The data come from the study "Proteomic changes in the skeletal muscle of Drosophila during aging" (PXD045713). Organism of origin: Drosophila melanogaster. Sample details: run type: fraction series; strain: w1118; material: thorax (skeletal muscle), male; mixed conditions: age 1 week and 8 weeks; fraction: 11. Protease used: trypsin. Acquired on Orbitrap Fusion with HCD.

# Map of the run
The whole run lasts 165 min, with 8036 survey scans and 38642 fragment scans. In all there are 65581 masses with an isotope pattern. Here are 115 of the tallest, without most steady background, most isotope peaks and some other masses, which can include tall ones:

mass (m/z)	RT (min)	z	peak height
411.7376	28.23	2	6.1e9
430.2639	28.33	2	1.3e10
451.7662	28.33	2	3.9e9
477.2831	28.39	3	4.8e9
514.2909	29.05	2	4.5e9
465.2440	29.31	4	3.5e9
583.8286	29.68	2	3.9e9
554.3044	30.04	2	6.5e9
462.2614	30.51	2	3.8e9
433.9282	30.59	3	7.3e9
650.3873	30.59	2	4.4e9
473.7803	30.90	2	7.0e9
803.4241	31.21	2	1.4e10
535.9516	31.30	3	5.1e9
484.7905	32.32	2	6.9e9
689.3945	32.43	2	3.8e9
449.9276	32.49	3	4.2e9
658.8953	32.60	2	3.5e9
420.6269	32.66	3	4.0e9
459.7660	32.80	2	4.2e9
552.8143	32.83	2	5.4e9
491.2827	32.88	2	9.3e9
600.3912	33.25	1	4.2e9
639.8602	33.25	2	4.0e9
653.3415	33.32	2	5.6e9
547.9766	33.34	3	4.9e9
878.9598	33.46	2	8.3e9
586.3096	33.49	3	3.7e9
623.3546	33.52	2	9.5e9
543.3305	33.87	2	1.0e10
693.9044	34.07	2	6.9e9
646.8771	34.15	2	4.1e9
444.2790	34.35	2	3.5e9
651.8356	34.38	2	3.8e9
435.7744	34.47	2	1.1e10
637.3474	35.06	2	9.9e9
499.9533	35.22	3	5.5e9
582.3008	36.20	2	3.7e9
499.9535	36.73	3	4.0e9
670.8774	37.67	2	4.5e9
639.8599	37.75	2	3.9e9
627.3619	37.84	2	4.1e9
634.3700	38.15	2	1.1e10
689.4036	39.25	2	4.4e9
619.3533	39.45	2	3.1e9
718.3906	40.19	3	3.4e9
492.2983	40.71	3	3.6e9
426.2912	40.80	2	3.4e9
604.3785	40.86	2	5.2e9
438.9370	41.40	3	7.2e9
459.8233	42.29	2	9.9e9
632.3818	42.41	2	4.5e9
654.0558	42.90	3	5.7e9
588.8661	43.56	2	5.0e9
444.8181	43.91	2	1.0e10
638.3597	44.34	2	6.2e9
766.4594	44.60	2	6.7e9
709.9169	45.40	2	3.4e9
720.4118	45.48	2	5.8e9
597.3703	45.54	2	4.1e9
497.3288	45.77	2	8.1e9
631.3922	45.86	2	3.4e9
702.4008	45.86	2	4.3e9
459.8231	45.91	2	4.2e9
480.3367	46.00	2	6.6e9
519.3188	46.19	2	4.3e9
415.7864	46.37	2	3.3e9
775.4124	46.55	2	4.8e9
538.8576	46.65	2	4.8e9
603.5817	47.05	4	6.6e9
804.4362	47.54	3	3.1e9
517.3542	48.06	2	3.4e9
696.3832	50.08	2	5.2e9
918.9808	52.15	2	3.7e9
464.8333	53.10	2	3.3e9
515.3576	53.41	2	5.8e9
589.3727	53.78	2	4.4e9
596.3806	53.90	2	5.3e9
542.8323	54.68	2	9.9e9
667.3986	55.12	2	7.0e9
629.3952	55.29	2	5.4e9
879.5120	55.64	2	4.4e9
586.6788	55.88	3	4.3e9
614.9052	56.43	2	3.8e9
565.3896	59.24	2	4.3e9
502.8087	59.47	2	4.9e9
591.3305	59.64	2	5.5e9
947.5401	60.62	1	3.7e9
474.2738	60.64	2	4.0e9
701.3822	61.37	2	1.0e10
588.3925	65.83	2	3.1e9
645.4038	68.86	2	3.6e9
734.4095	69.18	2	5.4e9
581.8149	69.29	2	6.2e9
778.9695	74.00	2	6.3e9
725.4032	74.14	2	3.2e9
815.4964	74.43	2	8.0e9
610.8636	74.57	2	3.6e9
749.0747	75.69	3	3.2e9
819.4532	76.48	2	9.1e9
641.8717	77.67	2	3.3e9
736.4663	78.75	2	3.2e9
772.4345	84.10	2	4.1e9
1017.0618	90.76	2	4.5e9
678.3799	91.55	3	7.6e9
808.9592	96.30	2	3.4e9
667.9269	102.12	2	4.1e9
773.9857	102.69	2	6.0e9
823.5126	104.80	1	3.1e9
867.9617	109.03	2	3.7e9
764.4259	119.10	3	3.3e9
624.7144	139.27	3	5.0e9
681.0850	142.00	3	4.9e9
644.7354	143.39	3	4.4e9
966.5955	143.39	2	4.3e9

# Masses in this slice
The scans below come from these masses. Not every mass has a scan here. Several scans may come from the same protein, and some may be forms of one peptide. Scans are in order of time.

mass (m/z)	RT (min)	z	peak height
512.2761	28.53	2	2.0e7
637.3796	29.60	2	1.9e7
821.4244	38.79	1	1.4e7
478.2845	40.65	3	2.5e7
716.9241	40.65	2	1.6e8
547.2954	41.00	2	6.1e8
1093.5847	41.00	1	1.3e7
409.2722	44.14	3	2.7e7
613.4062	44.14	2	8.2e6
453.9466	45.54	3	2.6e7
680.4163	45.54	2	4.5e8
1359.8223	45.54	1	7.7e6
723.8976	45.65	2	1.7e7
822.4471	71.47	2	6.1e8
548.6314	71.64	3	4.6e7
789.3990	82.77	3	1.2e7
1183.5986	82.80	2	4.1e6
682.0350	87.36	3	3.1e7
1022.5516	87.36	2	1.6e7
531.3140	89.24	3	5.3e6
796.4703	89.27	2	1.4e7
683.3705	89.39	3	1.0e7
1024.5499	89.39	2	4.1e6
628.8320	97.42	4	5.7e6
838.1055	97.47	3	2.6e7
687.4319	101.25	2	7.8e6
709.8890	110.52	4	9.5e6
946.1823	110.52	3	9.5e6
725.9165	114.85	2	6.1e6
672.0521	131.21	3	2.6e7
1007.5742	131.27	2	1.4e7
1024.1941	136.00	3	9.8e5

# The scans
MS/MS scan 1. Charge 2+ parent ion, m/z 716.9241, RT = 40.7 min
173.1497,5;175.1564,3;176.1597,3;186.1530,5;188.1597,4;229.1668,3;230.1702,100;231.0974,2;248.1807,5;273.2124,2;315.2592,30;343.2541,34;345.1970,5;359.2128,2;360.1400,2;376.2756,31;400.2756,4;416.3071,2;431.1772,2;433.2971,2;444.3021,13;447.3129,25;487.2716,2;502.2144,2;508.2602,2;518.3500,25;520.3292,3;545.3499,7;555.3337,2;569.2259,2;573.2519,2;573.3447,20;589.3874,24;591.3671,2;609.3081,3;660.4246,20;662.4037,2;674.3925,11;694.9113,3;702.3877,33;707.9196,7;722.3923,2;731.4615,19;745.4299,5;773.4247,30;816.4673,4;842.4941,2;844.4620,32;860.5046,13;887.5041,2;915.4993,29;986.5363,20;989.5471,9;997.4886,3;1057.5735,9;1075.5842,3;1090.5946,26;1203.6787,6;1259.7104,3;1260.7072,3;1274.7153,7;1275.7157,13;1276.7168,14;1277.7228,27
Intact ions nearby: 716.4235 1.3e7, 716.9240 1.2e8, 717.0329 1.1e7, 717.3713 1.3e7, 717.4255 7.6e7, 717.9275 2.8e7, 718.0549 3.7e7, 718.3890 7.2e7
Peak assignments: y1 +K(+229.16) = 376.28, y2 +A = 447.31, y3 +A = 518.35, y4 +A = 589.39, y5 +A = 660.42, y6 +A = 731.46, y7 +E = 860.50, y8 +E = 989.55, y9 +T = 1090.59, b1 +(+229.16)-I = 343.25, b2 +T = 444.30, b3 +E = 573.34, b4 +E = 702.39, b5 +A = 773.42, b6 +A = 844.46, b7 +A = 915.50, b8 +A = 986.54, b9 +A = 1057.57, y7-18 = 842.49, b3-18 = 555.33, a1 = 315.26, a2 = 416.31, a3 = 545.35, a4 = 674.39, a5 = 745.43, a6 = 816.47, a7 = 887.50, prec-18(2+) = 707.92, internal TE = 231.10, internal TEE = 360.14, internal TEEA = 431.18, whole tag = 230.17
Suggested sequence: (+229.16)-ITEEAAAAAK(+229.16) - high
From: AN1-type zinc finger protein 6 (Q8WQ62)

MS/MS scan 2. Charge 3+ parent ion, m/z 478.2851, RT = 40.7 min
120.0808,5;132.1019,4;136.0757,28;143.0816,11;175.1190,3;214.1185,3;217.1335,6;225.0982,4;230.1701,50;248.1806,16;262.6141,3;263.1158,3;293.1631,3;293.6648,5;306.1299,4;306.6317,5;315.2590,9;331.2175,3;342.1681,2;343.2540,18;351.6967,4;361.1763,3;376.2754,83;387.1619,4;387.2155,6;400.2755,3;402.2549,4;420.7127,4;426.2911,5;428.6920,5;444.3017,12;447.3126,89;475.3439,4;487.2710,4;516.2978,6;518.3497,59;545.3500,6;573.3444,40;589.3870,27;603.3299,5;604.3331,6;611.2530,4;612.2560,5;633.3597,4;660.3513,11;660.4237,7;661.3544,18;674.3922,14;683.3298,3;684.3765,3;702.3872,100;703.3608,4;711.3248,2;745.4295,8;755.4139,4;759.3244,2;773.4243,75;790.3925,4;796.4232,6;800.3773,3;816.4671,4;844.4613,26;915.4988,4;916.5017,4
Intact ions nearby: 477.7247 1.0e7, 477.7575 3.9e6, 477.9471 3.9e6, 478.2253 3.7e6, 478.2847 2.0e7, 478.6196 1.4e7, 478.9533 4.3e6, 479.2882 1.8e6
The same neutral mass as scan 1, at another charge and at about the same time. Shared peaks include that scan's b5, b6, b7, y1, y2, y3, y4 and y5.
Peak assignments: y1 +K(+229.16) = 376.28, y2 +A = 447.31, y3 +A = 518.35, y4 +A = 589.39, y5 +A = 660.42, b1 +(+229.16)-I = 343.25, b2 +T = 444.30, b3 +E = 573.34, b4 +E = 702.39, b5 +A = 773.42, b6 +A = 844.46, b7 +A = 915.50, b2-18 = 426.29, b4-18 = 684.38, b5-18 = 755.41, a1 = 315.26, a3 = 545.35, a4 = 674.39, a5 = 745.43, a6 = 816.47, internal AA = 143.08, internal AAA = 214.12, whole tag = 230.17, b7 isotope = 916.50
Suggested sequence: (+229.16)-ITEEAAAAAK(+229.16) - high
From: AN1-type zinc finger protein 6 (Q8WQ62)

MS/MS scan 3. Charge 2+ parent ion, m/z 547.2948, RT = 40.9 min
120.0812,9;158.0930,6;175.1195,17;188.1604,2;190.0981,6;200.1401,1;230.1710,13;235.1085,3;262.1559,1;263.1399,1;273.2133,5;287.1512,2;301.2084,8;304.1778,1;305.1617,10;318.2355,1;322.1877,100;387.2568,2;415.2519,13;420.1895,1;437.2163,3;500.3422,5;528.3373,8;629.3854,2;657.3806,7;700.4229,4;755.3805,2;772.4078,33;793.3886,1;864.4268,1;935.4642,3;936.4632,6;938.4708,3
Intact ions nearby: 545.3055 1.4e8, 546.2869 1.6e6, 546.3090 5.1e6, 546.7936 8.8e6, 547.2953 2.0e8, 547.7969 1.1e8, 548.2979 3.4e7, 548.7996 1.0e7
Peak assignments: y1 +R = 175.12, y2 +F = 322.19, y3 +D = 437.22, y6 +NLE = 793.39, b1 +(+229.16)-A = 301.21, b2 +N = 415.25, b3 +L = 528.34, b4 +E = 657.38, b5 +D = 772.41, y1-17 = 158.09, y2-18 = 304.18, y2-17 = 305.16, y3-17 = 420.19, b5-17 = 755.38, a1 = 273.21, a2 = 387.26, a3 = 500.34, a4 = 629.39, imm(F) = 120.08, whole tag = 230.17
Suggested sequence: (+229.16)-ANLEDFR - high
From: Ubiquinone biosynthesis protein COQ9, mitochondrial (Coq9, Q8MKN0)

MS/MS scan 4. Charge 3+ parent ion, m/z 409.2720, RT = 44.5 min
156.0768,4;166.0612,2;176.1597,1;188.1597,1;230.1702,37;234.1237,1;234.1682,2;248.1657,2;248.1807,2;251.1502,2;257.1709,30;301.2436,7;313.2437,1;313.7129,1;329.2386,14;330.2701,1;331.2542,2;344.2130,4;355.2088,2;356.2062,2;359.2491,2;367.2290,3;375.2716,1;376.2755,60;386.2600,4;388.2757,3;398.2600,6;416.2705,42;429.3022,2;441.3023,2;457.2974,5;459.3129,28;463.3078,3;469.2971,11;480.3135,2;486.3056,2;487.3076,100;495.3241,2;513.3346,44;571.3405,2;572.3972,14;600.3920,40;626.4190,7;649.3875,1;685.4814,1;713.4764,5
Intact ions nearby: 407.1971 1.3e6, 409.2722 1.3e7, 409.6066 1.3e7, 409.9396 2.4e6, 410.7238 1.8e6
Peak assignments: y1 +K(+229.16) = 376.28, y2 +H = 513.33, y2(2+) = 257.17, y3 +I = 626.42, y3(2+) = 313.71, b1 +(+229.16)-V = 329.24, b2 +S = 416.27, b3 +A = 487.31, b4 +I = 600.39, b5 +I = 713.48, y1-17 = 359.25, y2-18 = 495.32, b2-18 = 398.26, b3-18 = 469.30, a1 = 301.24, a2 = 388.28, a3 = 459.31, a4 = 572.40, a5 = 685.48, internal IH = 251.15, whole tag = 230.17
Suggested sequence: (+229.16)-VSAIIHK(+229.16) - high
From: Serpin 4 (Spn42Da, Q7K8Y5)

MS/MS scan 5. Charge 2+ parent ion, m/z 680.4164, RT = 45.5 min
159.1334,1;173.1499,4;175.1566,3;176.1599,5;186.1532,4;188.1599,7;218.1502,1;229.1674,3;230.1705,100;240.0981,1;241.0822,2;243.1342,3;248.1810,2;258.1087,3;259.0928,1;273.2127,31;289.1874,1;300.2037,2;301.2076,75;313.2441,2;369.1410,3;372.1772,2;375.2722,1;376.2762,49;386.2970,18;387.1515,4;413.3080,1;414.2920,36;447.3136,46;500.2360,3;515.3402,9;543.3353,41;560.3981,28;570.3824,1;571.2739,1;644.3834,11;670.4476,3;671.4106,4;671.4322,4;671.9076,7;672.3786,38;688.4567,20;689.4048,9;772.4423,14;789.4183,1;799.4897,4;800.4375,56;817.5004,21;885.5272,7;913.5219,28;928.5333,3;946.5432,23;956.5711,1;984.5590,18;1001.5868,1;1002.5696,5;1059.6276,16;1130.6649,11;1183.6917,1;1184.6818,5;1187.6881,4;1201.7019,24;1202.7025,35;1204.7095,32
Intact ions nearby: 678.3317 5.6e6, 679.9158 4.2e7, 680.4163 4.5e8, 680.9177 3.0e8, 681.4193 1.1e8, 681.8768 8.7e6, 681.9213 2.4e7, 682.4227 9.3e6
Peak assignments: y1 +K(+229.16) = 376.28, y2 +A = 447.31, y3 +L = 560.40, y4 +Q = 688.46, y5 +E = 817.50, y6 +E = 946.54, y7 +I = 1059.63, b1 +(+229.16)-A = 301.21, b2 +I = 414.29, b3 +E = 543.34, b4 +E = 672.38, b5 +Q = 800.44, b6 +L = 913.52, b7 +A = 984.56, y4-18 = 670.45, y4-17 = 671.43, y5-18 = 799.49, y6-18 = 928.53, a1 = 273.21, a2 = 386.30, a3 = 515.34, a4 = 644.38, a5 = 772.44, a6 = 885.53, prec-18(2+) = 671.41, prec-17(2+) = 671.91, internal EQ-18 = 240.10, internal EE-18 = 241.08, internal IE = 243.13, internal EQ = 258.11, internal EE = 259.09, internal EEQ-18 = 369.14, internal IEE = 372.18, internal EEQ = 387.15, internal IEEQ = 500.24, whole tag = 230.17
Suggested sequence: (+229.16)-AIEEQLAK(+229.16) - high
From: Uncharacterized protein, isoform M (CG8154, M9PF57)

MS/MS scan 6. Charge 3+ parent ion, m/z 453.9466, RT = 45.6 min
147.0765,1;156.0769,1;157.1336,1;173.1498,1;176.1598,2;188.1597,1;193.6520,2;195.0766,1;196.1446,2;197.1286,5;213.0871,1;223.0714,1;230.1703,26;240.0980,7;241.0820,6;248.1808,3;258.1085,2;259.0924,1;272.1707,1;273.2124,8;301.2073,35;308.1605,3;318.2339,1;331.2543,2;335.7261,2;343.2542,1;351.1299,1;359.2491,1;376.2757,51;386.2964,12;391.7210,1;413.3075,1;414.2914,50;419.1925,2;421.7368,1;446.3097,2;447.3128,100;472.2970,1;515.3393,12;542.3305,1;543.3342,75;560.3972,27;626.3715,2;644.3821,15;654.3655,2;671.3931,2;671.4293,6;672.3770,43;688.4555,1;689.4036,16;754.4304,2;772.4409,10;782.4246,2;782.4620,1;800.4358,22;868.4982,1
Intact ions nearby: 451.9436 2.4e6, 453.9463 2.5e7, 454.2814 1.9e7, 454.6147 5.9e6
Same neutral mass as scan 5, at another charge and at about the same time. The peaks in common include scan 5's b2, b3, b4, b5, y1, y2, y3 and y4.
Peak assignments: y1 +K(+229.16) = 376.28, y2 +A = 447.31, y3 +L = 560.40, y4 +Q = 688.46, b1 +(+229.16)-A = 301.21, b2 +I = 414.29, b3 +E = 543.33, b4 +E = 672.38, b5 +Q = 800.44, y1-17 = 359.25, y4-17 = 671.43, b4-18 = 654.37, b5-18 = 782.42, a1 = 273.21, a2 = 386.30, a3 = 515.34, a4 = 644.38, a5 = 772.44, internal EQ-18 = 240.10, internal EE-18 = 241.08, internal EQ = 258.11, internal EE = 259.09, whole tag = 230.17
Suggested sequence: (+229.16)-AIEEQLAK(+229.16) - high
From: Uncharacterized protein, isoform M (CG8154, M9PF57)

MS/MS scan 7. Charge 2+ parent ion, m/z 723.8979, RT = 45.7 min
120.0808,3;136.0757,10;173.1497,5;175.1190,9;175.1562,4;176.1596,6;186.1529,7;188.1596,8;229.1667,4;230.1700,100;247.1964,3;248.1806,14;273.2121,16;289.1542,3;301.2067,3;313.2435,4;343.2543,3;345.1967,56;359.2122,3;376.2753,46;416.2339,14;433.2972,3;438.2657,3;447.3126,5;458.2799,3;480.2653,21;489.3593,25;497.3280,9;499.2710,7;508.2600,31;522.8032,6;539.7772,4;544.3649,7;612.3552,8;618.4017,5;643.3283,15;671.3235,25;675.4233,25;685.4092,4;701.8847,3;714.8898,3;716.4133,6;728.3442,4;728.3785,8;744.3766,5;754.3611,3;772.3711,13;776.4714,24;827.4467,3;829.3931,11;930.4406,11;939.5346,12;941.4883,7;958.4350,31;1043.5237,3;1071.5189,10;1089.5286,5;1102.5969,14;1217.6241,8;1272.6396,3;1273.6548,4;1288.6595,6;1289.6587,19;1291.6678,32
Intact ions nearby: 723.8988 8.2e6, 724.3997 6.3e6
Peak assignments: y1 +K(+229.16) = 376.28, y2 +L = 489.36, y3 +E = 618.40, y4 +G = 675.42, y5 +T = 776.47, y6 +Y = 939.53, y7 +Y = 1102.60, b1 +(+229.16)-D = 345.20, b2 +Y = 508.26, b3 +Y = 671.32, b4 +T = 772.37, b5 +G = 829.39, b6 +E = 958.44, b7 +L = 1071.52, b4-18 = 754.36, a2 = 480.27, a3 = 643.33, a4 = 744.38, a6 = 930.44, a7 = 1043.52, prec-18(2+) = 714.89, imm(Y) = 136.08, whole tag = 230.17
Suggested sequence: (+229.16)-DYYTGELK(+229.16) - high
From: Pupal cuticle protein (Pcp, P14484)

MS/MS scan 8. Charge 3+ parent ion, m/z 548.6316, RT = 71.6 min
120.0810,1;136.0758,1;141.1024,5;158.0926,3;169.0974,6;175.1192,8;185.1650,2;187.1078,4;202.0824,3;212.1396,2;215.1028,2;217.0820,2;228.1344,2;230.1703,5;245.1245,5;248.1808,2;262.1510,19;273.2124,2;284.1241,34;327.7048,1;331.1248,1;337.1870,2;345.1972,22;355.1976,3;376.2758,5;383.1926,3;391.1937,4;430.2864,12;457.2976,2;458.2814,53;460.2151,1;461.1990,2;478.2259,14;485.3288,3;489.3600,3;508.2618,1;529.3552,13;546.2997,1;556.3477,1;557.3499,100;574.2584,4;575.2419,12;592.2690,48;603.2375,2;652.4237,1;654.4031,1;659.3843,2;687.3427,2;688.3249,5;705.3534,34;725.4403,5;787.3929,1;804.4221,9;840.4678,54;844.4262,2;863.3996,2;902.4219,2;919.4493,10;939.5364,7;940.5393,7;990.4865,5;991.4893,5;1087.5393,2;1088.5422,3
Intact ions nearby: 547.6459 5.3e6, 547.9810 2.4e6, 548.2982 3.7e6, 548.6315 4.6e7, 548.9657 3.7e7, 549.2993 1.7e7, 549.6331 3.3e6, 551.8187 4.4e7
Peak assignments: y1 +R = 175.12, y2 +S = 262.15, y3 +E = 391.19, y4 +S = 478.23, y5 +N = 592.27, y6 +L = 705.35, y7 +V = 804.42, y8 +D = 919.45, y9 +A = 990.49, y10 +P = 1087.54, b1 +(+229.16)-D = 345.20, b2 +L = 458.28, b3 +V = 557.35, b4 +P = 654.40, b5 +A = 725.44, b6 +D = 840.47, b7 +V = 939.54, y1-17 = 158.09, y2-17 = 245.12, y4-18 = 460.22, y4-17 = 461.20, y5-18 = 574.26, y5-17 = 575.24, y6-18 = 687.34, y6-17 = 688.32, y7-17 = 787.39, y8-17 = 902.42, a2 = 430.29, a3 = 529.36, internal PA-28 = 141.10, internal PA = 169.10, internal DV-28 = 187.11, internal NS = 202.08, internal DV = 215.10, internal SE = 217.08, internal LN = 228.13, internal PAD = 284.12, internal NSE = 331.12, internal VPAD = 383.19, whole tag = 230.17, b7 isotope = 940.54, y9 isotope = 991.49, y10 isotope = 1088.54
Suggested sequence: (+229.16)-DLVPADVLNSESR - high
From: Serpin 4 (Spn42Da, Q7K8Y5)

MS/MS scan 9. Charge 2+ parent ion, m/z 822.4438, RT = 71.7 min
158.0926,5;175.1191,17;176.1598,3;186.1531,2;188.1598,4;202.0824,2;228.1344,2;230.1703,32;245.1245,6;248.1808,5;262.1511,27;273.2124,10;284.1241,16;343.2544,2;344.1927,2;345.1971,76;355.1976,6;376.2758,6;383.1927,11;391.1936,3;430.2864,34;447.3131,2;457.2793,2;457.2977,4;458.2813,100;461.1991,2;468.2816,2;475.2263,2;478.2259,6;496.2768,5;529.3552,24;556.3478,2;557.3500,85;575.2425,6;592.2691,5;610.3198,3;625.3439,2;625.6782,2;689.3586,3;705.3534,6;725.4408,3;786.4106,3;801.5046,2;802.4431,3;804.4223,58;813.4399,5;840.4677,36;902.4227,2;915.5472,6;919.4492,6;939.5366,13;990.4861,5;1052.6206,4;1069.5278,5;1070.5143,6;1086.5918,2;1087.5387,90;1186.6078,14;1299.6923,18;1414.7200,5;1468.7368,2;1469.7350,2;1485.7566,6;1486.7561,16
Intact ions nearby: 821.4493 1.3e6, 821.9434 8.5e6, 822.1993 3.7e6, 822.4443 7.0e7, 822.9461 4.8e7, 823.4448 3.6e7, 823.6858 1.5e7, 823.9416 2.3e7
Same neutral mass as scan 8, in a different charge state and at about the same time. The peaks in common include scan 8's y3, y4, y5, y6, y7, y8, y9 and y10.
Peak assignments: y1 +R = 175.12, y2 +S = 262.15, y3 +E = 391.19, y4 +S = 478.23, y5 +N = 592.27, y6 +L = 705.35, y7 +V = 804.42, y8 +D = 919.45, y9 +A = 990.49, y10 +P = 1087.54, y11 +V = 1186.61, y12 +L = 1299.69, b1 +(+229.16)-D = 345.20, b2 +L = 458.28, b3 +V = 557.35, b5 +PA = 725.44, b6 +D = 840.47, b7 +V = 939.54, b8 +L = 1052.62, y1-17 = 158.09, y2-17 = 245.12, y4-17 = 461.20, y5-17 = 575.24, y7-18 = 786.41, y8-17 = 902.42, y10-18 = 1069.53, y10-17 = 1070.51, a2 = 430.29, a3 = 529.36, prec-18(2+) = 813.44, internal NS = 202.08, internal LN = 228.13, internal PAD = 284.12, internal VPAD = 383.19, internal PADVL = 496.28, internal PADVLN = 610.32, whole tag = 230.17
Suggested sequence: (+229.16)-DLVPADVLNSESR - high
From: Serpin 4 (Spn42Da, Q7K8Y5)

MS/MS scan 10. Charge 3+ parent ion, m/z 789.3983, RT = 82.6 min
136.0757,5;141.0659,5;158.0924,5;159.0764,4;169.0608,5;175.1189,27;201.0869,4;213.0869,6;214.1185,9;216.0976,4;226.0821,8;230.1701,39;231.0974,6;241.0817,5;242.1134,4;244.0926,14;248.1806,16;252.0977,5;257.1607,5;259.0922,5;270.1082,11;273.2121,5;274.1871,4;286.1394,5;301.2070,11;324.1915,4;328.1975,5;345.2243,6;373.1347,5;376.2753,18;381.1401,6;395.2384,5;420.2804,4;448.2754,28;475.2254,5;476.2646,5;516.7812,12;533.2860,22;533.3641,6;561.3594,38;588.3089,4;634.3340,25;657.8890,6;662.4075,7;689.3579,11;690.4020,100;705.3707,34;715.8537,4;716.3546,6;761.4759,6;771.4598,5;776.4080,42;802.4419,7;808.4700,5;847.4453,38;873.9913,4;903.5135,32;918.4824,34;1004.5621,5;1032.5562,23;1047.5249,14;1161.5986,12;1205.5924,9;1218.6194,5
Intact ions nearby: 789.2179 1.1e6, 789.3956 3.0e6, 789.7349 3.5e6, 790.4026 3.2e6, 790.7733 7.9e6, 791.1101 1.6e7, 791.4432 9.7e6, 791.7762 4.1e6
Peak assignments: y1 +R = 175.12, y2 +V = 274.19, y3 +A = 345.22, y4 +M = 476.26, y5 +G = 533.29, y6 +T = 634.33, y7 +A = 705.37, y8 +A = 776.41, y9 +A = 847.45, y10 +A = 918.48, y11 +E = 1047.52, y13 +GT = 1205.59, b1 +(+229.16)-A = 301.21, b2 +F = 448.28, b3 +I = 561.36, b4 +E = 690.40, b6 +VN = 903.51, b7 +E = 1032.56, b8 +E = 1161.60, b9 +G = 1218.62, y1-17 = 158.09, y2-17 = 257.16, y3-17 = 328.20, b5-18 = 771.46, a1 = 273.21, a2 = 420.28, a3 = 533.36, a4 = 662.41, a7 = 1004.56, internal GT-18 = 141.07, internal GT = 159.08, internal EA = 201.09, internal TE-18 = 213.09, internal VN = 214.12, internal NE-28 = 216.10, internal NE-18 = 226.08, internal TE = 231.10, internal EE-18 = 241.08, internal NE = 244.09, internal EE = 259.09, internal NEE = 373.13, whole tag = 230.17
Suggested sequence: (+229.16)-AFIEVNEEGTEAAAATGMAVR - high
From: Serpin 4 (Spn42Da, Q7K8Y5)

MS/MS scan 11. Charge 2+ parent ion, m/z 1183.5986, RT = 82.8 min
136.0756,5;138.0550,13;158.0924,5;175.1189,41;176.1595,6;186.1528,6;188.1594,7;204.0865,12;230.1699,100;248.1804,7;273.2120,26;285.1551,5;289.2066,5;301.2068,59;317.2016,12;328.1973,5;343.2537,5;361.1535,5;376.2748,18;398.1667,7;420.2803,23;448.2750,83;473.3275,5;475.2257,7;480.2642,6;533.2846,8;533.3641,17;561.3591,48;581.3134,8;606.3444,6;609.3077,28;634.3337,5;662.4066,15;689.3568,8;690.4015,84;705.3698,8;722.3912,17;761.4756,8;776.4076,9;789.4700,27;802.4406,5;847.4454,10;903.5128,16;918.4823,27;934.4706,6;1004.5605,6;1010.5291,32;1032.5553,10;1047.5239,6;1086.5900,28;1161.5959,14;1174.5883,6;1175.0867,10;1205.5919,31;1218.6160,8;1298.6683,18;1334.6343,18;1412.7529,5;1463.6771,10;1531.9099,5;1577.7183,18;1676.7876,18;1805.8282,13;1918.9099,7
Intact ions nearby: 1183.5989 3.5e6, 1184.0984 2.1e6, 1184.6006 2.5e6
Same neutral mass as scan 10, in a different charge state and at about the same time. The peaks in common include scan 10's y5, y6, y7, y8, y9, y10, y11 and y13.
Peak assignments: y1 +R = 175.12, y5 = 533.28, y6 +T = 634.33, y7 +A = 705.37, y8 +A = 776.41, y9 +A = 847.45, y10 +A = 918.48, y11 +E = 1047.52, y13 +GT = 1205.59, y14 +E = 1334.63, y15 +E = 1463.68, y16 +N = 1577.72, y17 +V = 1676.79, y18 +E = 1805.83, y19 +I = 1918.91, b1 +(+229.16)-A = 301.21, b2 +F = 448.28, b3 +I = 561.36, b4 +E = 690.40, b5 +V = 789.47, b6 +N = 903.51, b7 +E = 1032.56, b8 +E = 1161.60, b9 +G = 1218.62, y1-17 = 158.09, y3-17 = 328.20, a1 = 273.21, a2 = 420.28, a3 = 533.36, a4 = 662.41, a5 = 761.48, a7 = 1004.56, prec-18(2+) = 1174.59, prec-17(2+) = 1175.09, internal AAAA = 285.16, internal ATGM = 361.15, whole tag = 230.17
Suggested sequence: (+229.16)-AFIEVNEEGTEAAAATGMAVR - high
From: Serpin 4 (Spn42Da, Q7K8Y5)

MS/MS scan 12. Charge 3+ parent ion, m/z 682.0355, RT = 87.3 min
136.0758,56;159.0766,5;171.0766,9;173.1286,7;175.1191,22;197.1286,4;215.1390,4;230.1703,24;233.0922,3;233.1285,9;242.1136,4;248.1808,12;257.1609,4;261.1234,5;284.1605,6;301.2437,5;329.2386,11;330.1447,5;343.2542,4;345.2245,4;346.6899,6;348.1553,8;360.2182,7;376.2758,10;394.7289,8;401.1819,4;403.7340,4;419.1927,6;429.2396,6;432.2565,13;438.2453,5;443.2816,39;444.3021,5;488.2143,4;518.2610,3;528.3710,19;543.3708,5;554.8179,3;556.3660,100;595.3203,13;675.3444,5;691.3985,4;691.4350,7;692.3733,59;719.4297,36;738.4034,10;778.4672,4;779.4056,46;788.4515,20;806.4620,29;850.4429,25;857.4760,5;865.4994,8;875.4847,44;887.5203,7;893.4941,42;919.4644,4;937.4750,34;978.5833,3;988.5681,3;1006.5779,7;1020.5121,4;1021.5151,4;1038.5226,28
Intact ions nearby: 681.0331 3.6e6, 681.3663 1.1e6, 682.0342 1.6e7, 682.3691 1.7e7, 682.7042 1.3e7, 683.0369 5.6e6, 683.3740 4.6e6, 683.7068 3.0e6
Peak assignments: y1 +R = 175.12, y3 +AV = 345.22, y4 +S = 432.26, y5 +Y = 595.32, y6 +P = 692.37, y6(2+) = 346.69, y7 +S = 779.41, y8 +A = 850.44, y9 +S = 937.48, y10 +T = 1038.52, b1 +(+229.16)-V = 329.24, b2 +N = 443.28, b3 +L = 556.37, b4 +Y = 719.43, b5 +S = 806.46, b6 +S = 893.49, b7 +L = 1006.58, y2-17 = 257.16, y6-17 = 675.34, y9-18 = 919.46, y10-18 = 1020.51, b5-18 = 788.45, b6-18 = 875.48, b7-18 = 988.57, a1 = 301.24, a3 = 528.37, a4 = 691.44, a5 = 778.47, a6 = 865.50, a7 = 978.58, internal SA = 159.08, internal LT-18 = 197.13, internal LT = 215.14, internal PY-28 = 233.13, internal PY = 261.12, internal SPY-18 = 330.14, internal SPY = 348.16, internal ASPY = 419.19, internal PYSAV = 518.26, imm(Y) = 136.08, whole tag = 230.17, y10-18 isotope = 1021.52
Suggested sequence: (+229.16)-VNLYSSLTSASPYSAVR - high
From: Putative ferric-chelate reductase 1 homolog (CG8399, Q8MSU3)

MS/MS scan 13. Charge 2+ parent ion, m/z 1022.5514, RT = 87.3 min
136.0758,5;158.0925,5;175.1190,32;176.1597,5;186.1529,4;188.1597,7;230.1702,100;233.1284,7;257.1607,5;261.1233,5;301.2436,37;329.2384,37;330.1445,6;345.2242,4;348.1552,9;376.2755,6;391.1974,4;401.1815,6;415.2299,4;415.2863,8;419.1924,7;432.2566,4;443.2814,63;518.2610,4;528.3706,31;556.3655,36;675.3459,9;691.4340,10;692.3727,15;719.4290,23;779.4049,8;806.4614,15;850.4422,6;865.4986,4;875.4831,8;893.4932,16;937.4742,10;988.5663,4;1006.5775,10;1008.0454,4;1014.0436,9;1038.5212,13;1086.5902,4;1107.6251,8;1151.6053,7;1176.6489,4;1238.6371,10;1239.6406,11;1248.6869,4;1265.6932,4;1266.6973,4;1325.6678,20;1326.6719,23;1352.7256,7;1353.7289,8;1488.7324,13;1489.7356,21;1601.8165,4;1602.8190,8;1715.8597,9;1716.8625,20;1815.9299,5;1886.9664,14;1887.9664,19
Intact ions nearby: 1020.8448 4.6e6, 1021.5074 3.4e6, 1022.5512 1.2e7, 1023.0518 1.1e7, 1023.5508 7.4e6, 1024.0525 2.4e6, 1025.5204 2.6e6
Same neutral mass as scan 12, in a different charge state and at about the same time. Recurring here: that scan's y1, y3, y4, y6, y7, y8, y9 and y10.
Peak assignments: y1 +R = 175.12, y3 +AV = 345.22, y4 +S = 432.26, y6 +PY = 692.37, y7 +S = 779.40, y8 +A = 850.44, y9 +S = 937.47, y10 +T = 1038.52, y11 +L = 1151.61, y12 +S = 1238.64, y13 +S = 1325.67, y14 +Y = 1488.73, y15 +L = 1601.82, y16 +N = 1715.86, b1 +(+229.16)-V = 329.24, b2 +N = 443.28, b3 +L = 556.37, b4 +Y = 719.43, b5 +S = 806.46, b6 +S = 893.49, b7 +L = 1006.58, b8 +T = 1107.63, b10 +SA = 1265.69, b11 +S = 1352.73, y1-17 = 158.09, y2-17 = 257.16, y4-17 = 415.23, y6-17 = 675.35, b6-18 = 875.48, b7-18 = 988.57, b9-18 = 1176.65, a1 = 301.24, a2 = 415.29, a3 = 528.37, a4 = 691.43, a6 = 865.50, prec-17(2+) = 1014.04, internal PY-28 = 233.13, internal PY = 261.12, internal SPY-18 = 330.14, internal SPY = 348.16, internal NLY = 391.20, internal ASPY = 419.19, internal PYSAV = 518.26, imm(Y) = 136.08, whole tag = 230.17, y12 isotope = 1239.64, b10 isotope = 1266.70, y13 isotope = 1326.67, b11 isotope = 1353.73, y14 isotope = 1489.74
Suggested sequence: (+229.16)-VNLYSSLTSASPYSAVR - high
From: Putative ferric-chelate reductase 1 homolog (CG8399, Q8MSU3)

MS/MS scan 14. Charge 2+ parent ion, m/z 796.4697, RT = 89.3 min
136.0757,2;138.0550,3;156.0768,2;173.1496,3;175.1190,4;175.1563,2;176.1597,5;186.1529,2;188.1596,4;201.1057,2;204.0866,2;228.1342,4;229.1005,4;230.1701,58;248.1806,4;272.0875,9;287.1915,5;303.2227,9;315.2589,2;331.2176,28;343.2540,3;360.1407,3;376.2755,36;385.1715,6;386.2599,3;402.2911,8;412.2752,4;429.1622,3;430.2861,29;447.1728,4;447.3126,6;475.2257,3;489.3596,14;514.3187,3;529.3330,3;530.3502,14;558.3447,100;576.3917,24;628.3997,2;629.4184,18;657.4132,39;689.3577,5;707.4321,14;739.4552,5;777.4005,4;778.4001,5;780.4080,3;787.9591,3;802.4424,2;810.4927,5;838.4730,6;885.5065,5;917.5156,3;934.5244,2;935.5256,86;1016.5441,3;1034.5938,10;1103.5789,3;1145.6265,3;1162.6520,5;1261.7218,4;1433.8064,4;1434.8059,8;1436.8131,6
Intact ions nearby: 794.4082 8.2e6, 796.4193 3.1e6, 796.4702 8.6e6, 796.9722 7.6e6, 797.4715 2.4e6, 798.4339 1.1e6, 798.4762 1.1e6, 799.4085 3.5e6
Peak assignments: y1 +K(+229.16) = 376.28, y2 +L = 489.36, y3 +S = 576.39, y4 +M = 707.43, y5 +M = 838.47, y6 +P = 935.53, y7 +V = 1034.59, y8 +Q = 1162.65, y9 +V = 1261.72, b1 +(+229.16)-T = 331.22, b2 +V = 430.29, b3 +Q = 558.34, b4 +V = 657.41, b6 +PM = 885.51, b7 +M = 1016.54, b8 +S = 1103.58, y6-18 = 917.52, y8-17 = 1145.63, b2-18 = 412.28, a1 = 303.22, a2 = 402.29, a3 = 530.35, a4 = 629.42, prec-17(2+) = 787.96, internal PM-28 = 201.11, internal VQ = 228.13, internal PM = 229.10, internal PMM = 360.14, internal PMMS = 447.17, whole tag = 230.17
Suggested sequence: (+229.16)-TVQVPMMSLK(+229.16) - high
From: Serpin 4 (Spn42Da, Q7K8Y5)

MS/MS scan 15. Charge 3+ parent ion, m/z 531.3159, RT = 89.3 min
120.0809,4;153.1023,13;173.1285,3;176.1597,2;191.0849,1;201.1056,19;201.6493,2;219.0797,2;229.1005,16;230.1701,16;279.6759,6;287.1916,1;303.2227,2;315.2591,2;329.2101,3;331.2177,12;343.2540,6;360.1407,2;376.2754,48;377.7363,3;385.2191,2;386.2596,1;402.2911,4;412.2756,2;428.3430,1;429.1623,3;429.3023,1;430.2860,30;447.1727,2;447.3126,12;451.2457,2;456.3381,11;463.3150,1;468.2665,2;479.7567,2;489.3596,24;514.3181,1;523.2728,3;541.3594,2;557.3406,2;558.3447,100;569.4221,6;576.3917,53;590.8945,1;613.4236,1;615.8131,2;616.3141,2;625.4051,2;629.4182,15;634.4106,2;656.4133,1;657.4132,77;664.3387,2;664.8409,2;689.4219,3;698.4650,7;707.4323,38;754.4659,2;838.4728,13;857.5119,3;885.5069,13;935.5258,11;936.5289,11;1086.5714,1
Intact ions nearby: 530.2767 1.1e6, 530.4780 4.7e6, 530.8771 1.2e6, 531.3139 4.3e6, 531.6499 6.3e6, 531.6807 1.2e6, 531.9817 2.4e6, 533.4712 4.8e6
Same neutral mass as scan 14, at another charge and at about the same time. The peaks in common include that scan's b4, b6, y1, y2, y3, y4, y5 and y6.
Peak assignments: y1 +K(+229.16) = 376.28, y2 +L = 489.36, y3 +S = 576.39, y4 +M = 707.43, y5 +M = 838.47, y6 +P = 935.53, y6(2+) = 468.27, b1 +(+229.16)-T = 331.22, b2 +V = 430.29, b3 +Q = 558.34, b4 +V = 657.41, b5 +P = 754.47, b6 +M = 885.51, y4-18 = 689.42, b2-18 = 412.28, a1 = 303.22, a2 = 402.29, a4 = 629.42, a6 = 857.51, internal MS-28 = 191.08, internal PM-28 = 201.11, internal MS = 219.08, internal PM = 229.10, internal PMM = 360.14, internal PMMS = 447.17, whole tag = 230.17, y6 isotope = 936.53
Suggested sequence: (+229.16)-TVQVPMMSLK(+229.16) - high
From: Serpin 4 (Spn42Da, Q7K8Y5)

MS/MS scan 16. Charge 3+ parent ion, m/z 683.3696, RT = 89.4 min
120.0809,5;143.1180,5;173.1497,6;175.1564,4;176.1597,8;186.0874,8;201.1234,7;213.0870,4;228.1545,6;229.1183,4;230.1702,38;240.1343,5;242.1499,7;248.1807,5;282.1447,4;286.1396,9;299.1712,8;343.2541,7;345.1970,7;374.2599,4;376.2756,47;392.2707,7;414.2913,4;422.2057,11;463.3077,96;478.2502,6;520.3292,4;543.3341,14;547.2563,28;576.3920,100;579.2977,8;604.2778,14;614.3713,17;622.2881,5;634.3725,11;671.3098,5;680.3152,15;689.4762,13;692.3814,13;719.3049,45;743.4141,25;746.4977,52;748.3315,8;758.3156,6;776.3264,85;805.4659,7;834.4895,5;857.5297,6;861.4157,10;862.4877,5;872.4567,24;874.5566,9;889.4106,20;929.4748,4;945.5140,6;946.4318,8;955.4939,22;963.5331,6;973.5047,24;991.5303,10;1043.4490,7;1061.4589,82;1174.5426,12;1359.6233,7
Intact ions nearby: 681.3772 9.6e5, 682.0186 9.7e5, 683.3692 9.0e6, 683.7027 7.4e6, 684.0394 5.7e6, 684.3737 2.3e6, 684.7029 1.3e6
Peak assignments: y1 +K(+229.16) = 376.28, y2 +S = 463.31, y3 +I = 576.39, y4 +I = 689.48, y5 +G = 746.50, y6 +Q = 874.56, b1 +(+229.16)-D = 345.20, b3 +SD = 547.26, b4 +G = 604.28, b5 +D = 719.30, b6 +G = 776.33, b7 +I = 889.41, b8 +G = 946.43, b9 +D = 1061.46, b10 +L = 1174.54, b12 +QG = 1359.62, y6-17 = 857.53, b6-18 = 758.32, b9-18 = 1043.45, a6 = 748.33, a7 = 861.42, internal QG = 186.09, internal IS = 201.12, internal DL = 229.12, internal LQ = 242.15, internal DGI = 286.14, internal LQG = 299.17, whole tag = 230.17
Suggested sequence: (+229.16)-DSDGDGIGDLQGIISK(+229.16) - high
From: alpha-glucosidase (Mal-A6, A1Z7F1)

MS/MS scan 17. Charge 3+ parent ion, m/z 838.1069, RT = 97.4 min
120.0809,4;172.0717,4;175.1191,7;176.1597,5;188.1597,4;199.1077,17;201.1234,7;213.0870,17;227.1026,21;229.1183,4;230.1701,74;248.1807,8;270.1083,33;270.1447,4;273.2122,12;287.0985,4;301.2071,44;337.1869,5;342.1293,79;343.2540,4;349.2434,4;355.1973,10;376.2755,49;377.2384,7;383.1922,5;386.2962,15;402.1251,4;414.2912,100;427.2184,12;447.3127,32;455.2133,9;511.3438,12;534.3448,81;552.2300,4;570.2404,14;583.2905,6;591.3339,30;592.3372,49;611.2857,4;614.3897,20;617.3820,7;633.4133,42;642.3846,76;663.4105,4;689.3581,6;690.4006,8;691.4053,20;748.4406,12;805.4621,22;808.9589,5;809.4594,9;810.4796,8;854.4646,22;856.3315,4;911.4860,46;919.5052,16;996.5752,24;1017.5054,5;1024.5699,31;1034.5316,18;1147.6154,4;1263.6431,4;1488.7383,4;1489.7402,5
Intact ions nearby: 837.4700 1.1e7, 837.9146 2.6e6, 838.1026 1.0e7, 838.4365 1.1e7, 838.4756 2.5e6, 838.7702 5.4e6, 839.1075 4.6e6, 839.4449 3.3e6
Peak assignments: y1 +K(+229.16) = 376.28, y2 +A = 447.31, y3 +S = 534.34, y4 +V = 633.41, y5 +D = 748.44, y6 +G = 805.46, y7 +N = 919.51, y8 +D = 1034.53, y9 +I = 1147.62, y12 +PED = 1488.74, b1 +(+229.16)-A = 301.21, b2 +L = 414.29, b3 +P = 511.34, b4 +M = 642.38, b6 +PD = 854.46, b7 +G = 911.49, b8 +L = 1024.57, y8-17 = 1017.51, a1 = 273.21, a2 = 386.30, a4 = 614.39, a8 = 996.58, internal NG = 172.07, internal PE-28 = 199.11, internal DI-28 = 201.12, internal PD = 213.09, internal PE = 227.10, internal DI = 229.12, internal PDG = 270.11, internal DNG = 287.10, internal PED = 342.13, internal PDGL = 383.19, internal DNGD = 402.13, internal LPED = 455.21, internal PEDID = 570.24, internal PMPDGL = 611.29, whole tag = 230.17, y12 isotope = 1489.74
Suggested sequence: (+229.16)-ALPMPDGLPEDIDNGDVSAK(+229.16) - high
From: Eukaryotic translation elongation factor 2 (eEF2, P13060)

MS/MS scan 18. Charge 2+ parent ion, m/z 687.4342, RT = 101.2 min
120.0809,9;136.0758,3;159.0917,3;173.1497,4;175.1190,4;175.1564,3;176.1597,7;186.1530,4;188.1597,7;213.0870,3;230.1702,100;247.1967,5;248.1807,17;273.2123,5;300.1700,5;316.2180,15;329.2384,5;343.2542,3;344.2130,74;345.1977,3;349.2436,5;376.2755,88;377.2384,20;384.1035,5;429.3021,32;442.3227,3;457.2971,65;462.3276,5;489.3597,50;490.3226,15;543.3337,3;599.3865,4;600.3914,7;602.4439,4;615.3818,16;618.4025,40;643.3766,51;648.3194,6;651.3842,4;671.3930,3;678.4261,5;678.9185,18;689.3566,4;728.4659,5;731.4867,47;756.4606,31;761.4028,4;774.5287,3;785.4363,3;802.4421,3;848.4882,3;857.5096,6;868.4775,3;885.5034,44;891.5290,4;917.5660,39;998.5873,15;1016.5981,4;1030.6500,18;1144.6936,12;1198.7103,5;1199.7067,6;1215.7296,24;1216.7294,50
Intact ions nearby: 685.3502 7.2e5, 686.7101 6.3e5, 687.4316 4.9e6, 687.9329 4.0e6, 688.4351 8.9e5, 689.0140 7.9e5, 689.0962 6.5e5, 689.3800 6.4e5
Peak assignments: y1 +K(+229.16) = 376.28, y2 +L = 489.36, y3 +E = 618.40, y4 +L = 731.49, y5 +W = 917.57, y6 +L = 1030.65, b1 +(+229.16)-N = 344.21, b2 +L = 457.30, b3 +W = 643.38, b4 +L = 756.46, b5 +E = 885.50, b6 +L = 998.59, y3-18 = 600.39, b5-17 = 868.48, a1 = 316.22, a2 = 429.30, a3 = 615.38, a4 = 728.47, a5 = 857.51, prec-18(2+) = 678.43, prec-17(2+) = 678.92, internal LW = 300.17, imm(W) = 159.09, whole tag = 230.17
Suggested sequence: (+229.16)-NLWLELK(+229.16) - high
From: Exonuclease mut-7 homolog (Nbr, Q9VIF1)

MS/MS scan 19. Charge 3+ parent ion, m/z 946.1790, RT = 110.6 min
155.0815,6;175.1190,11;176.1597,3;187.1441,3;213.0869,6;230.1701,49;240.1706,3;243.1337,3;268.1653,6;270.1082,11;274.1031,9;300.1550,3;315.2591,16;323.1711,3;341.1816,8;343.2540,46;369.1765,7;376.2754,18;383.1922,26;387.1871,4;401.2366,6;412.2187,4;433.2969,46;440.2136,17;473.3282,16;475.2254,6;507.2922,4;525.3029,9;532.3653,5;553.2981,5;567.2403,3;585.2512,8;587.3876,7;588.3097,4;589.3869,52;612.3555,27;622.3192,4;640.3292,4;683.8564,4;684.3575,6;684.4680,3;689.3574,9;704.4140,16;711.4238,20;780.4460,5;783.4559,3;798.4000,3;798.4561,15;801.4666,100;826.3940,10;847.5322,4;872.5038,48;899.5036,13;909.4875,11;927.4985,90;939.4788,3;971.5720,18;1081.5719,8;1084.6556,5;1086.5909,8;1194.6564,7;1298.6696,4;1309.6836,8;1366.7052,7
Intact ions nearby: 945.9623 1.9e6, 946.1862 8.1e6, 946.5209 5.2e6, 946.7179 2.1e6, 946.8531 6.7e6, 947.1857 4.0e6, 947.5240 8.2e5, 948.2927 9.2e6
Peak assignments: y1 +K(+229.16) = 376.28, y2 +G = 433.30, y3 +V = 532.37, y4 +G = 589.39, y5 +D = 704.41, y6 +P = 801.47, y6(2+) = 401.24, y7 +A = 872.50, y8 +V = 971.57, y9 +L = 1084.66, b1 +(+229.16)-I = 343.25, b4 +PGD = 612.36, b5 +V = 711.42, b6 +S = 798.46, b7 +E = 927.50, b9 +PG = 1081.57, b10 +L = 1194.66, b11 +D = 1309.68, b12 +G = 1366.71, y6-18 = 783.46, b6-18 = 780.45, b7-18 = 909.49, a1 = 315.26, a7 = 899.50, internal PG = 155.08, internal PD = 213.09, internal EL = 243.13, internal PGL = 268.17, internal PGD = 270.11, internal SGE = 274.10, internal GEL = 300.16, internal PGDV = 369.18, internal PGLD = 383.19, internal LSGE = 387.19, internal PGLDG = 440.21, internal PGLDGL = 553.30, internal PGDVSE = 585.25, whole tag = 230.17
Suggested sequence: (+229.16)-IPGDVSEPGLDGLSGELVAPDGVGK(+229.16) - high
From: 6-phosphofructo 2-kinase/fructose 2,6-bisphosphatase long form (Pfrx, Q9VWH7)

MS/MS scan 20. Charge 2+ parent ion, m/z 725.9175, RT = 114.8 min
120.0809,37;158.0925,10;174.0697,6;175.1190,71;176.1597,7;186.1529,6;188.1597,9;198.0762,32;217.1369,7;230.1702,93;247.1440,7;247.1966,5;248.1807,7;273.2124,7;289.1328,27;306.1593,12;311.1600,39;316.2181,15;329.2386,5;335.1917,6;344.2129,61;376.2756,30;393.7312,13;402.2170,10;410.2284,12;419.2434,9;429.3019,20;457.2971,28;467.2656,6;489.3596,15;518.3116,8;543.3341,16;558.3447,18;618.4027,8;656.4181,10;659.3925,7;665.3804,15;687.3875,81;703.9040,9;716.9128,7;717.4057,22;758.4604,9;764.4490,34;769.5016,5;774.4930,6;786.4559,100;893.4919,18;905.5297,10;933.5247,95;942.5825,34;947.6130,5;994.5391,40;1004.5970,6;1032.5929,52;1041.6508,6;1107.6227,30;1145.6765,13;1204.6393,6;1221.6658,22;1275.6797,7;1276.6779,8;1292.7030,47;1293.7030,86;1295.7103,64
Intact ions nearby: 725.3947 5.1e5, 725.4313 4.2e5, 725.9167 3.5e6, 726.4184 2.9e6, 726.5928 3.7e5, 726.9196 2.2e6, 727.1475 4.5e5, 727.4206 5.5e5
Peak assignments: y1 +R = 175.12, y2 +M = 306.16, y3 +I = 419.24, y4 +V = 518.31, y5 +F = 665.38, y6 +V = 764.45, y7 +E = 893.49, y8 +T = 994.54, y9 +L = 1107.62, b1 +(+229.16)-N = 344.21, b2 +L = 457.30, b3 +T = 558.34, b4 +E = 687.39, b5 +V = 786.46, b6 +F = 933.52, b7 +V = 1032.59, b8 +I = 1145.68, y1-17 = 158.09, y2-17 = 289.13, y3-17 = 402.22, a1 = 316.22, a2 = 429.30, a4 = 659.39, a5 = 758.46, a6 = 905.53, a7 = 1004.60, prec-18(2+) = 716.91, prec-17(2+) = 717.41, internal VF = 247.14, imm(F) = 120.08, whole tag = 230.17
Suggested sequence: (+229.16)-NLTEVFVIMR - high
From: GH10149p (Syx16, Q86P91)

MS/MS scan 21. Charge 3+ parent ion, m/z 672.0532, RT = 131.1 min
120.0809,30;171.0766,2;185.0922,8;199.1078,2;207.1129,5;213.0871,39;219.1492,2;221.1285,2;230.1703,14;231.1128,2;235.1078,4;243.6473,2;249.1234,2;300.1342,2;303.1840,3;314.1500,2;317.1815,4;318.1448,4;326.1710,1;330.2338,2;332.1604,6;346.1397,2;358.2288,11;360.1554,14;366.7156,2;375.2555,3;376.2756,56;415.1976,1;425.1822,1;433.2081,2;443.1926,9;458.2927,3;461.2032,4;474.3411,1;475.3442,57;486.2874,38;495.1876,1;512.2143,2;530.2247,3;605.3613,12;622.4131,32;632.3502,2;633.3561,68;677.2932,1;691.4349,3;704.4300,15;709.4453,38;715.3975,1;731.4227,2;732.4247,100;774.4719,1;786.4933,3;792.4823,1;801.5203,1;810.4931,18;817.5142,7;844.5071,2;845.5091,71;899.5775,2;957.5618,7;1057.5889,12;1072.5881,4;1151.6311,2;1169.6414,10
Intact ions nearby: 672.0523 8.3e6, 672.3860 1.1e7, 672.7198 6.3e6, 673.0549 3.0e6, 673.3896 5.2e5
Peak assignments: y1 +K(+229.16) = 376.28, y2 +V = 475.34, y3 +F = 622.41, y4 +S = 709.45, y5 +T = 810.49, y6 +F = 957.56, y7 +D = 1072.59, y8 +P = 1169.64, b1 +(+229.16)-Q = 358.23, b2 +Q = 486.29, b3 +F = 633.36, b4 +V = 732.42, b5 +I = 845.51, b7 +PD = 1057.59, y4-18 = 691.43, y5-18 = 792.48, y8-18 = 1151.63, b4-17 = 715.40, a1 = 330.23, a2 = 458.29, a3 = 605.36, a4 = 704.43, a5 = 817.51, internal PD-28 = 185.09, internal SF-28 = 207.11, internal PD = 213.09, internal FT-28 = 221.13, internal FT-18 = 231.11, internal SF = 235.11, internal FT = 249.12, internal IPD = 326.17, internal PDF = 360.16, internal PDFT = 461.20, imm(F) = 120.08, whole tag = 230.17
Suggested sequence: (+229.16)-QQFVIPDFTSFVK(+229.16) - high
From: glutaminase (Gls, Q1RL13)

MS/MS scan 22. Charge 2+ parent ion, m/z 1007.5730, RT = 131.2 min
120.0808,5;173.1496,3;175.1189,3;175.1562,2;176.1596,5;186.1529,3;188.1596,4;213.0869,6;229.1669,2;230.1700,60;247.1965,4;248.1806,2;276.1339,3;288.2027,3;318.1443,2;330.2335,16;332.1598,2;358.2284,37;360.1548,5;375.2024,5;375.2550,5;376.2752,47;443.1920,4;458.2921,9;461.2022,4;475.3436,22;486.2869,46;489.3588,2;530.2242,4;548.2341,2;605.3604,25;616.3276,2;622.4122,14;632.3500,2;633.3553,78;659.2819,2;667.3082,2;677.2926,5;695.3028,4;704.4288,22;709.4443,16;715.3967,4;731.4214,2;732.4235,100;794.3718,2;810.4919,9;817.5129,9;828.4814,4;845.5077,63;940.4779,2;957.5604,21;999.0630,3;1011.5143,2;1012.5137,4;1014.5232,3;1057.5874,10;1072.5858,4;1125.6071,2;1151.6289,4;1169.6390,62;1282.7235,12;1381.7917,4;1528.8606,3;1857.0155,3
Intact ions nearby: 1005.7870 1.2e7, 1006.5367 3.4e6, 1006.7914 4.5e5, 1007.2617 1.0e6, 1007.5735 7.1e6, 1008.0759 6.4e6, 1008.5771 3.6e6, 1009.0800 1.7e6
The same neutral mass as scan 21, in a different charge state and at about the same time. The peaks in common include that scan's y1, y2, y3, y4, y5, y6, y7 and y8.
Peak assignments: y1 +K(+229.16) = 376.28, y2 +V = 475.34, y3 +F = 622.41, y4 +S = 709.44, y5 +T = 810.49, y6 +F = 957.56, y7 +D = 1072.59, y8 +P = 1169.64, y9 +I = 1282.72, y10 +V = 1381.79, y11 +F = 1528.86, b1 +(+229.16)-Q = 358.23, b2 +Q = 486.29, b3 +F = 633.36, b4 +V = 732.42, b5 +I = 845.51, b7 +PD = 1057.59, y8-18 = 1151.63, b3-17 = 616.33, b4-17 = 715.40, b5-17 = 828.48, a1 = 330.23, a2 = 458.29, a3 = 605.36, a4 = 704.43, a5 = 817.51, prec-17(2+) = 999.06, internal PD = 213.09, internal QF = 276.13, internal PDF = 360.15, internal QFV = 375.20, internal PDFT = 461.20, internal PDFTS = 548.23, internal PDFTSF = 695.30, imm(F) = 120.08, whole tag = 230.17
Suggested sequence: (+229.16)-QQFVIPDFTSFVK(+229.16) - high
From: glutaminase (Gls, Q1RL13)

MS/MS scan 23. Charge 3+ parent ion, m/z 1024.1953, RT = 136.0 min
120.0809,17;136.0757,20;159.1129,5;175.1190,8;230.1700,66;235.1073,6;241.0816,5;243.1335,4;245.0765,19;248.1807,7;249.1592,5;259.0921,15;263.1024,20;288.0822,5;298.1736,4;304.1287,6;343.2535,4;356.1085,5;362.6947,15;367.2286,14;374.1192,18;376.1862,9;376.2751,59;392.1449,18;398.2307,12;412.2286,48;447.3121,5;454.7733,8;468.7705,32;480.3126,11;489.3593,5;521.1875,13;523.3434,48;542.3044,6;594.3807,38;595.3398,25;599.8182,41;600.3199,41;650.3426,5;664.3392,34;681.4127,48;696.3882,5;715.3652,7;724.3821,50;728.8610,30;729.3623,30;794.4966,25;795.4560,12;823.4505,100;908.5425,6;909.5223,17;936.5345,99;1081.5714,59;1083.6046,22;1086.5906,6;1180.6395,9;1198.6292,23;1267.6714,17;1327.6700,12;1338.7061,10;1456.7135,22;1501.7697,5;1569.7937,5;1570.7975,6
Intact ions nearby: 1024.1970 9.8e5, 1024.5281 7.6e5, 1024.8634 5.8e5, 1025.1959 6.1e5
Peak assignments: y1 +K(+229.16) = 376.28, y2 +F = 523.34, y3 +A = 594.38, y4 +S = 681.41, y5 +L = 794.50, y6 +D = 909.52, y8 +GD = 1081.57, y9 +V = 1180.64, y10 +S = 1267.67, y11 +A = 1338.71, y12 +Y = 1501.77, b1 +(+229.16)-H = 367.23, b2 +L = 480.31, b3 +D = 595.34, b3(2+) = 298.17, b4 +E = 724.38, b4(2+) = 362.69, b5 +V = 823.45, b5(2+) = 412.23, b6 +I = 936.53, b6(2+) = 468.77, b7 +F = 1083.60, b7(2+) = 542.30, b8 +D = 1198.63, b8(2+) = 599.82, b9 +E = 1327.67, b9(2+) = 664.34, b10 +E = 1456.71, b10(2+) = 728.86, b11 +L = 1569.79, a4 = 696.39, a5 = 795.46, a6 = 908.54, internal YA = 235.11, internal EE-18 = 241.08, internal EL = 243.13, internal DE = 245.08, internal EE = 259.09, internal FD = 263.10, internal GDD = 288.08, internal DEE-18 = 356.11, internal DEE = 374.12, internal IFD = 376.19, internal FDE = 392.14, internal FDEE = 521.19, imm(F) = 120.08, imm(Y) = 136.08, whole tag = 230.17, b8(2+) isotope = 600.32, b10(2+) isotope = 729.36, b11 isotope = 1570.80
Suggested sequence: (+229.16)-HLDEVIFDEELYASVGDDLSAFK(+229.16) - high
From: NudC domain-containing protein 1 (HSP20, Q9VYT5)

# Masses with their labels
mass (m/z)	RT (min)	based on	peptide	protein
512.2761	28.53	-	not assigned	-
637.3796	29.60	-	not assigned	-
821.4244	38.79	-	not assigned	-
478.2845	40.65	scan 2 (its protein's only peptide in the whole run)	(+229.16)-ITEEAAAAAK(+229.16)	AN1-type zinc finger protein 6 (Q8WQ62) (rests on one peptide)
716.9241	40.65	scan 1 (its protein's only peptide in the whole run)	(+229.16)-ITEEAAAAAK(+229.16)	AN1-type zinc finger protein 6 (Q8WQ62) (rests on one peptide)
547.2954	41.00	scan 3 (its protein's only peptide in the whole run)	(+229.16)-ANLEDFR	Coq9 (rests on one peptide)
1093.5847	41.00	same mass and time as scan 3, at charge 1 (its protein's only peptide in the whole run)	(+229.16)-ANLEDFR	Coq9 (rests on one peptide)
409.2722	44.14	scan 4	(+229.16)-VSAIIHK(+229.16)	Spn42Da
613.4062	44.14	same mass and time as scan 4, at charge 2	(+229.16)-VSAIIHK(+229.16)	Spn42Da
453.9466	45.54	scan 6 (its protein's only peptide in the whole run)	(+229.16)-AIEEQLAK(+229.16)	Uncharacterized protein, isoform M (M9PF57) (rests on one peptide)
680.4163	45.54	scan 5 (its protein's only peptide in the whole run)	(+229.16)-AIEEQLAK(+229.16)	Uncharacterized protein, isoform M (M9PF57) (rests on one peptide)
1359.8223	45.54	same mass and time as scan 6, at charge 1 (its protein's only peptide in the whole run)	(+229.16)-AIEEQLAK(+229.16)	Uncharacterized protein, isoform M (M9PF57) (rests on one peptide)
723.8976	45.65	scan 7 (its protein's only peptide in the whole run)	(+229.16)-DYYTGELK(+229.16)	Pcp (rests on one peptide)
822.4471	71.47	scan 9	(+229.16)-DLVPADVLNSESR	Spn42Da
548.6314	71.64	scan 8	(+229.16)-DLVPADVLNSESR	Spn42Da
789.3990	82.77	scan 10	(+229.16)-AFIEVNEEGTEAAAATGMAVR	Spn42Da
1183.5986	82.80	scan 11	(+229.16)-AFIEVNEEGTEAAAATGMAVR	Spn42Da
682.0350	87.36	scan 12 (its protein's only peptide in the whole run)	(+229.16)-VNLYSSLTSASPYSAVR	CG8399 (rests on one peptide)
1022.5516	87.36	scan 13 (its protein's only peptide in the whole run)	(+229.16)-VNLYSSLTSASPYSAVR	CG8399 (rests on one peptide)
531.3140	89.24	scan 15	(+229.16)-TVQVPMMSLK(+229.16)	Spn42Da
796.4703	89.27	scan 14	(+229.16)-TVQVPMMSLK(+229.16)	Spn42Da
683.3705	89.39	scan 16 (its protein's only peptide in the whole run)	(+229.16)-DSDGDGIGDLQGIISK(+229.16)	Mal-A6 (rests on one peptide)
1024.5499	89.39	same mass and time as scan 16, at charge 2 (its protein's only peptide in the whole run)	(+229.16)-DSDGDGIGDLQGIISK(+229.16)	Mal-A6 (rests on one peptide)
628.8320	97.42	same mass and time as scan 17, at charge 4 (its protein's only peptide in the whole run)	(+229.16)-ALPMPDGLPEDIDNGDVSAK(+229.16)	eEF2 (rests on one peptide)
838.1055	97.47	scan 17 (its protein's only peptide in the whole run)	(+229.16)-ALPMPDGLPEDIDNGDVSAK(+229.16)	eEF2 (rests on one peptide)
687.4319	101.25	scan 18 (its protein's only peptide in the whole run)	(+229.16)-NLWLELK(+229.16)	Nbr (rests on one peptide)
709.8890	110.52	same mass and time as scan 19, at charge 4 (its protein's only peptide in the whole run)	(+229.16)-IPGDVSEPGLDGLSGELVAPDGVGK(+229.16)	Pfrx (rests on one peptide)
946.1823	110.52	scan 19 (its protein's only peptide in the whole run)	(+229.16)-IPGDVSEPGLDGLSGELVAPDGVGK(+229.16)	Pfrx (rests on one peptide)
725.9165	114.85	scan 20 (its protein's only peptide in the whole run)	(+229.16)-NLTEVFVIMR	Syx16 (rests on one peptide)
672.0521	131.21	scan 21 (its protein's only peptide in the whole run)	(+229.16)-QQFVIPDFTSFVK(+229.16)	Gls (rests on one peptide)
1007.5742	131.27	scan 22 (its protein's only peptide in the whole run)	(+229.16)-QQFVIPDFTSFVK(+229.16)	Gls (rests on one peptide)
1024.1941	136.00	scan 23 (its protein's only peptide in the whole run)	(+229.16)-HLDEVIFDEELYASVGDDLSAFK(+229.16)	HSP20 (rests on one peptide)

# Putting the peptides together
- Scans 4, 8, 9, 10, 11, 14 and 15: 4 peptides of Serpin 4 (Spn42Da, Q7K8Y5). These scans cover residues 181-193, 227-236 and 344-371 of its 424 residues.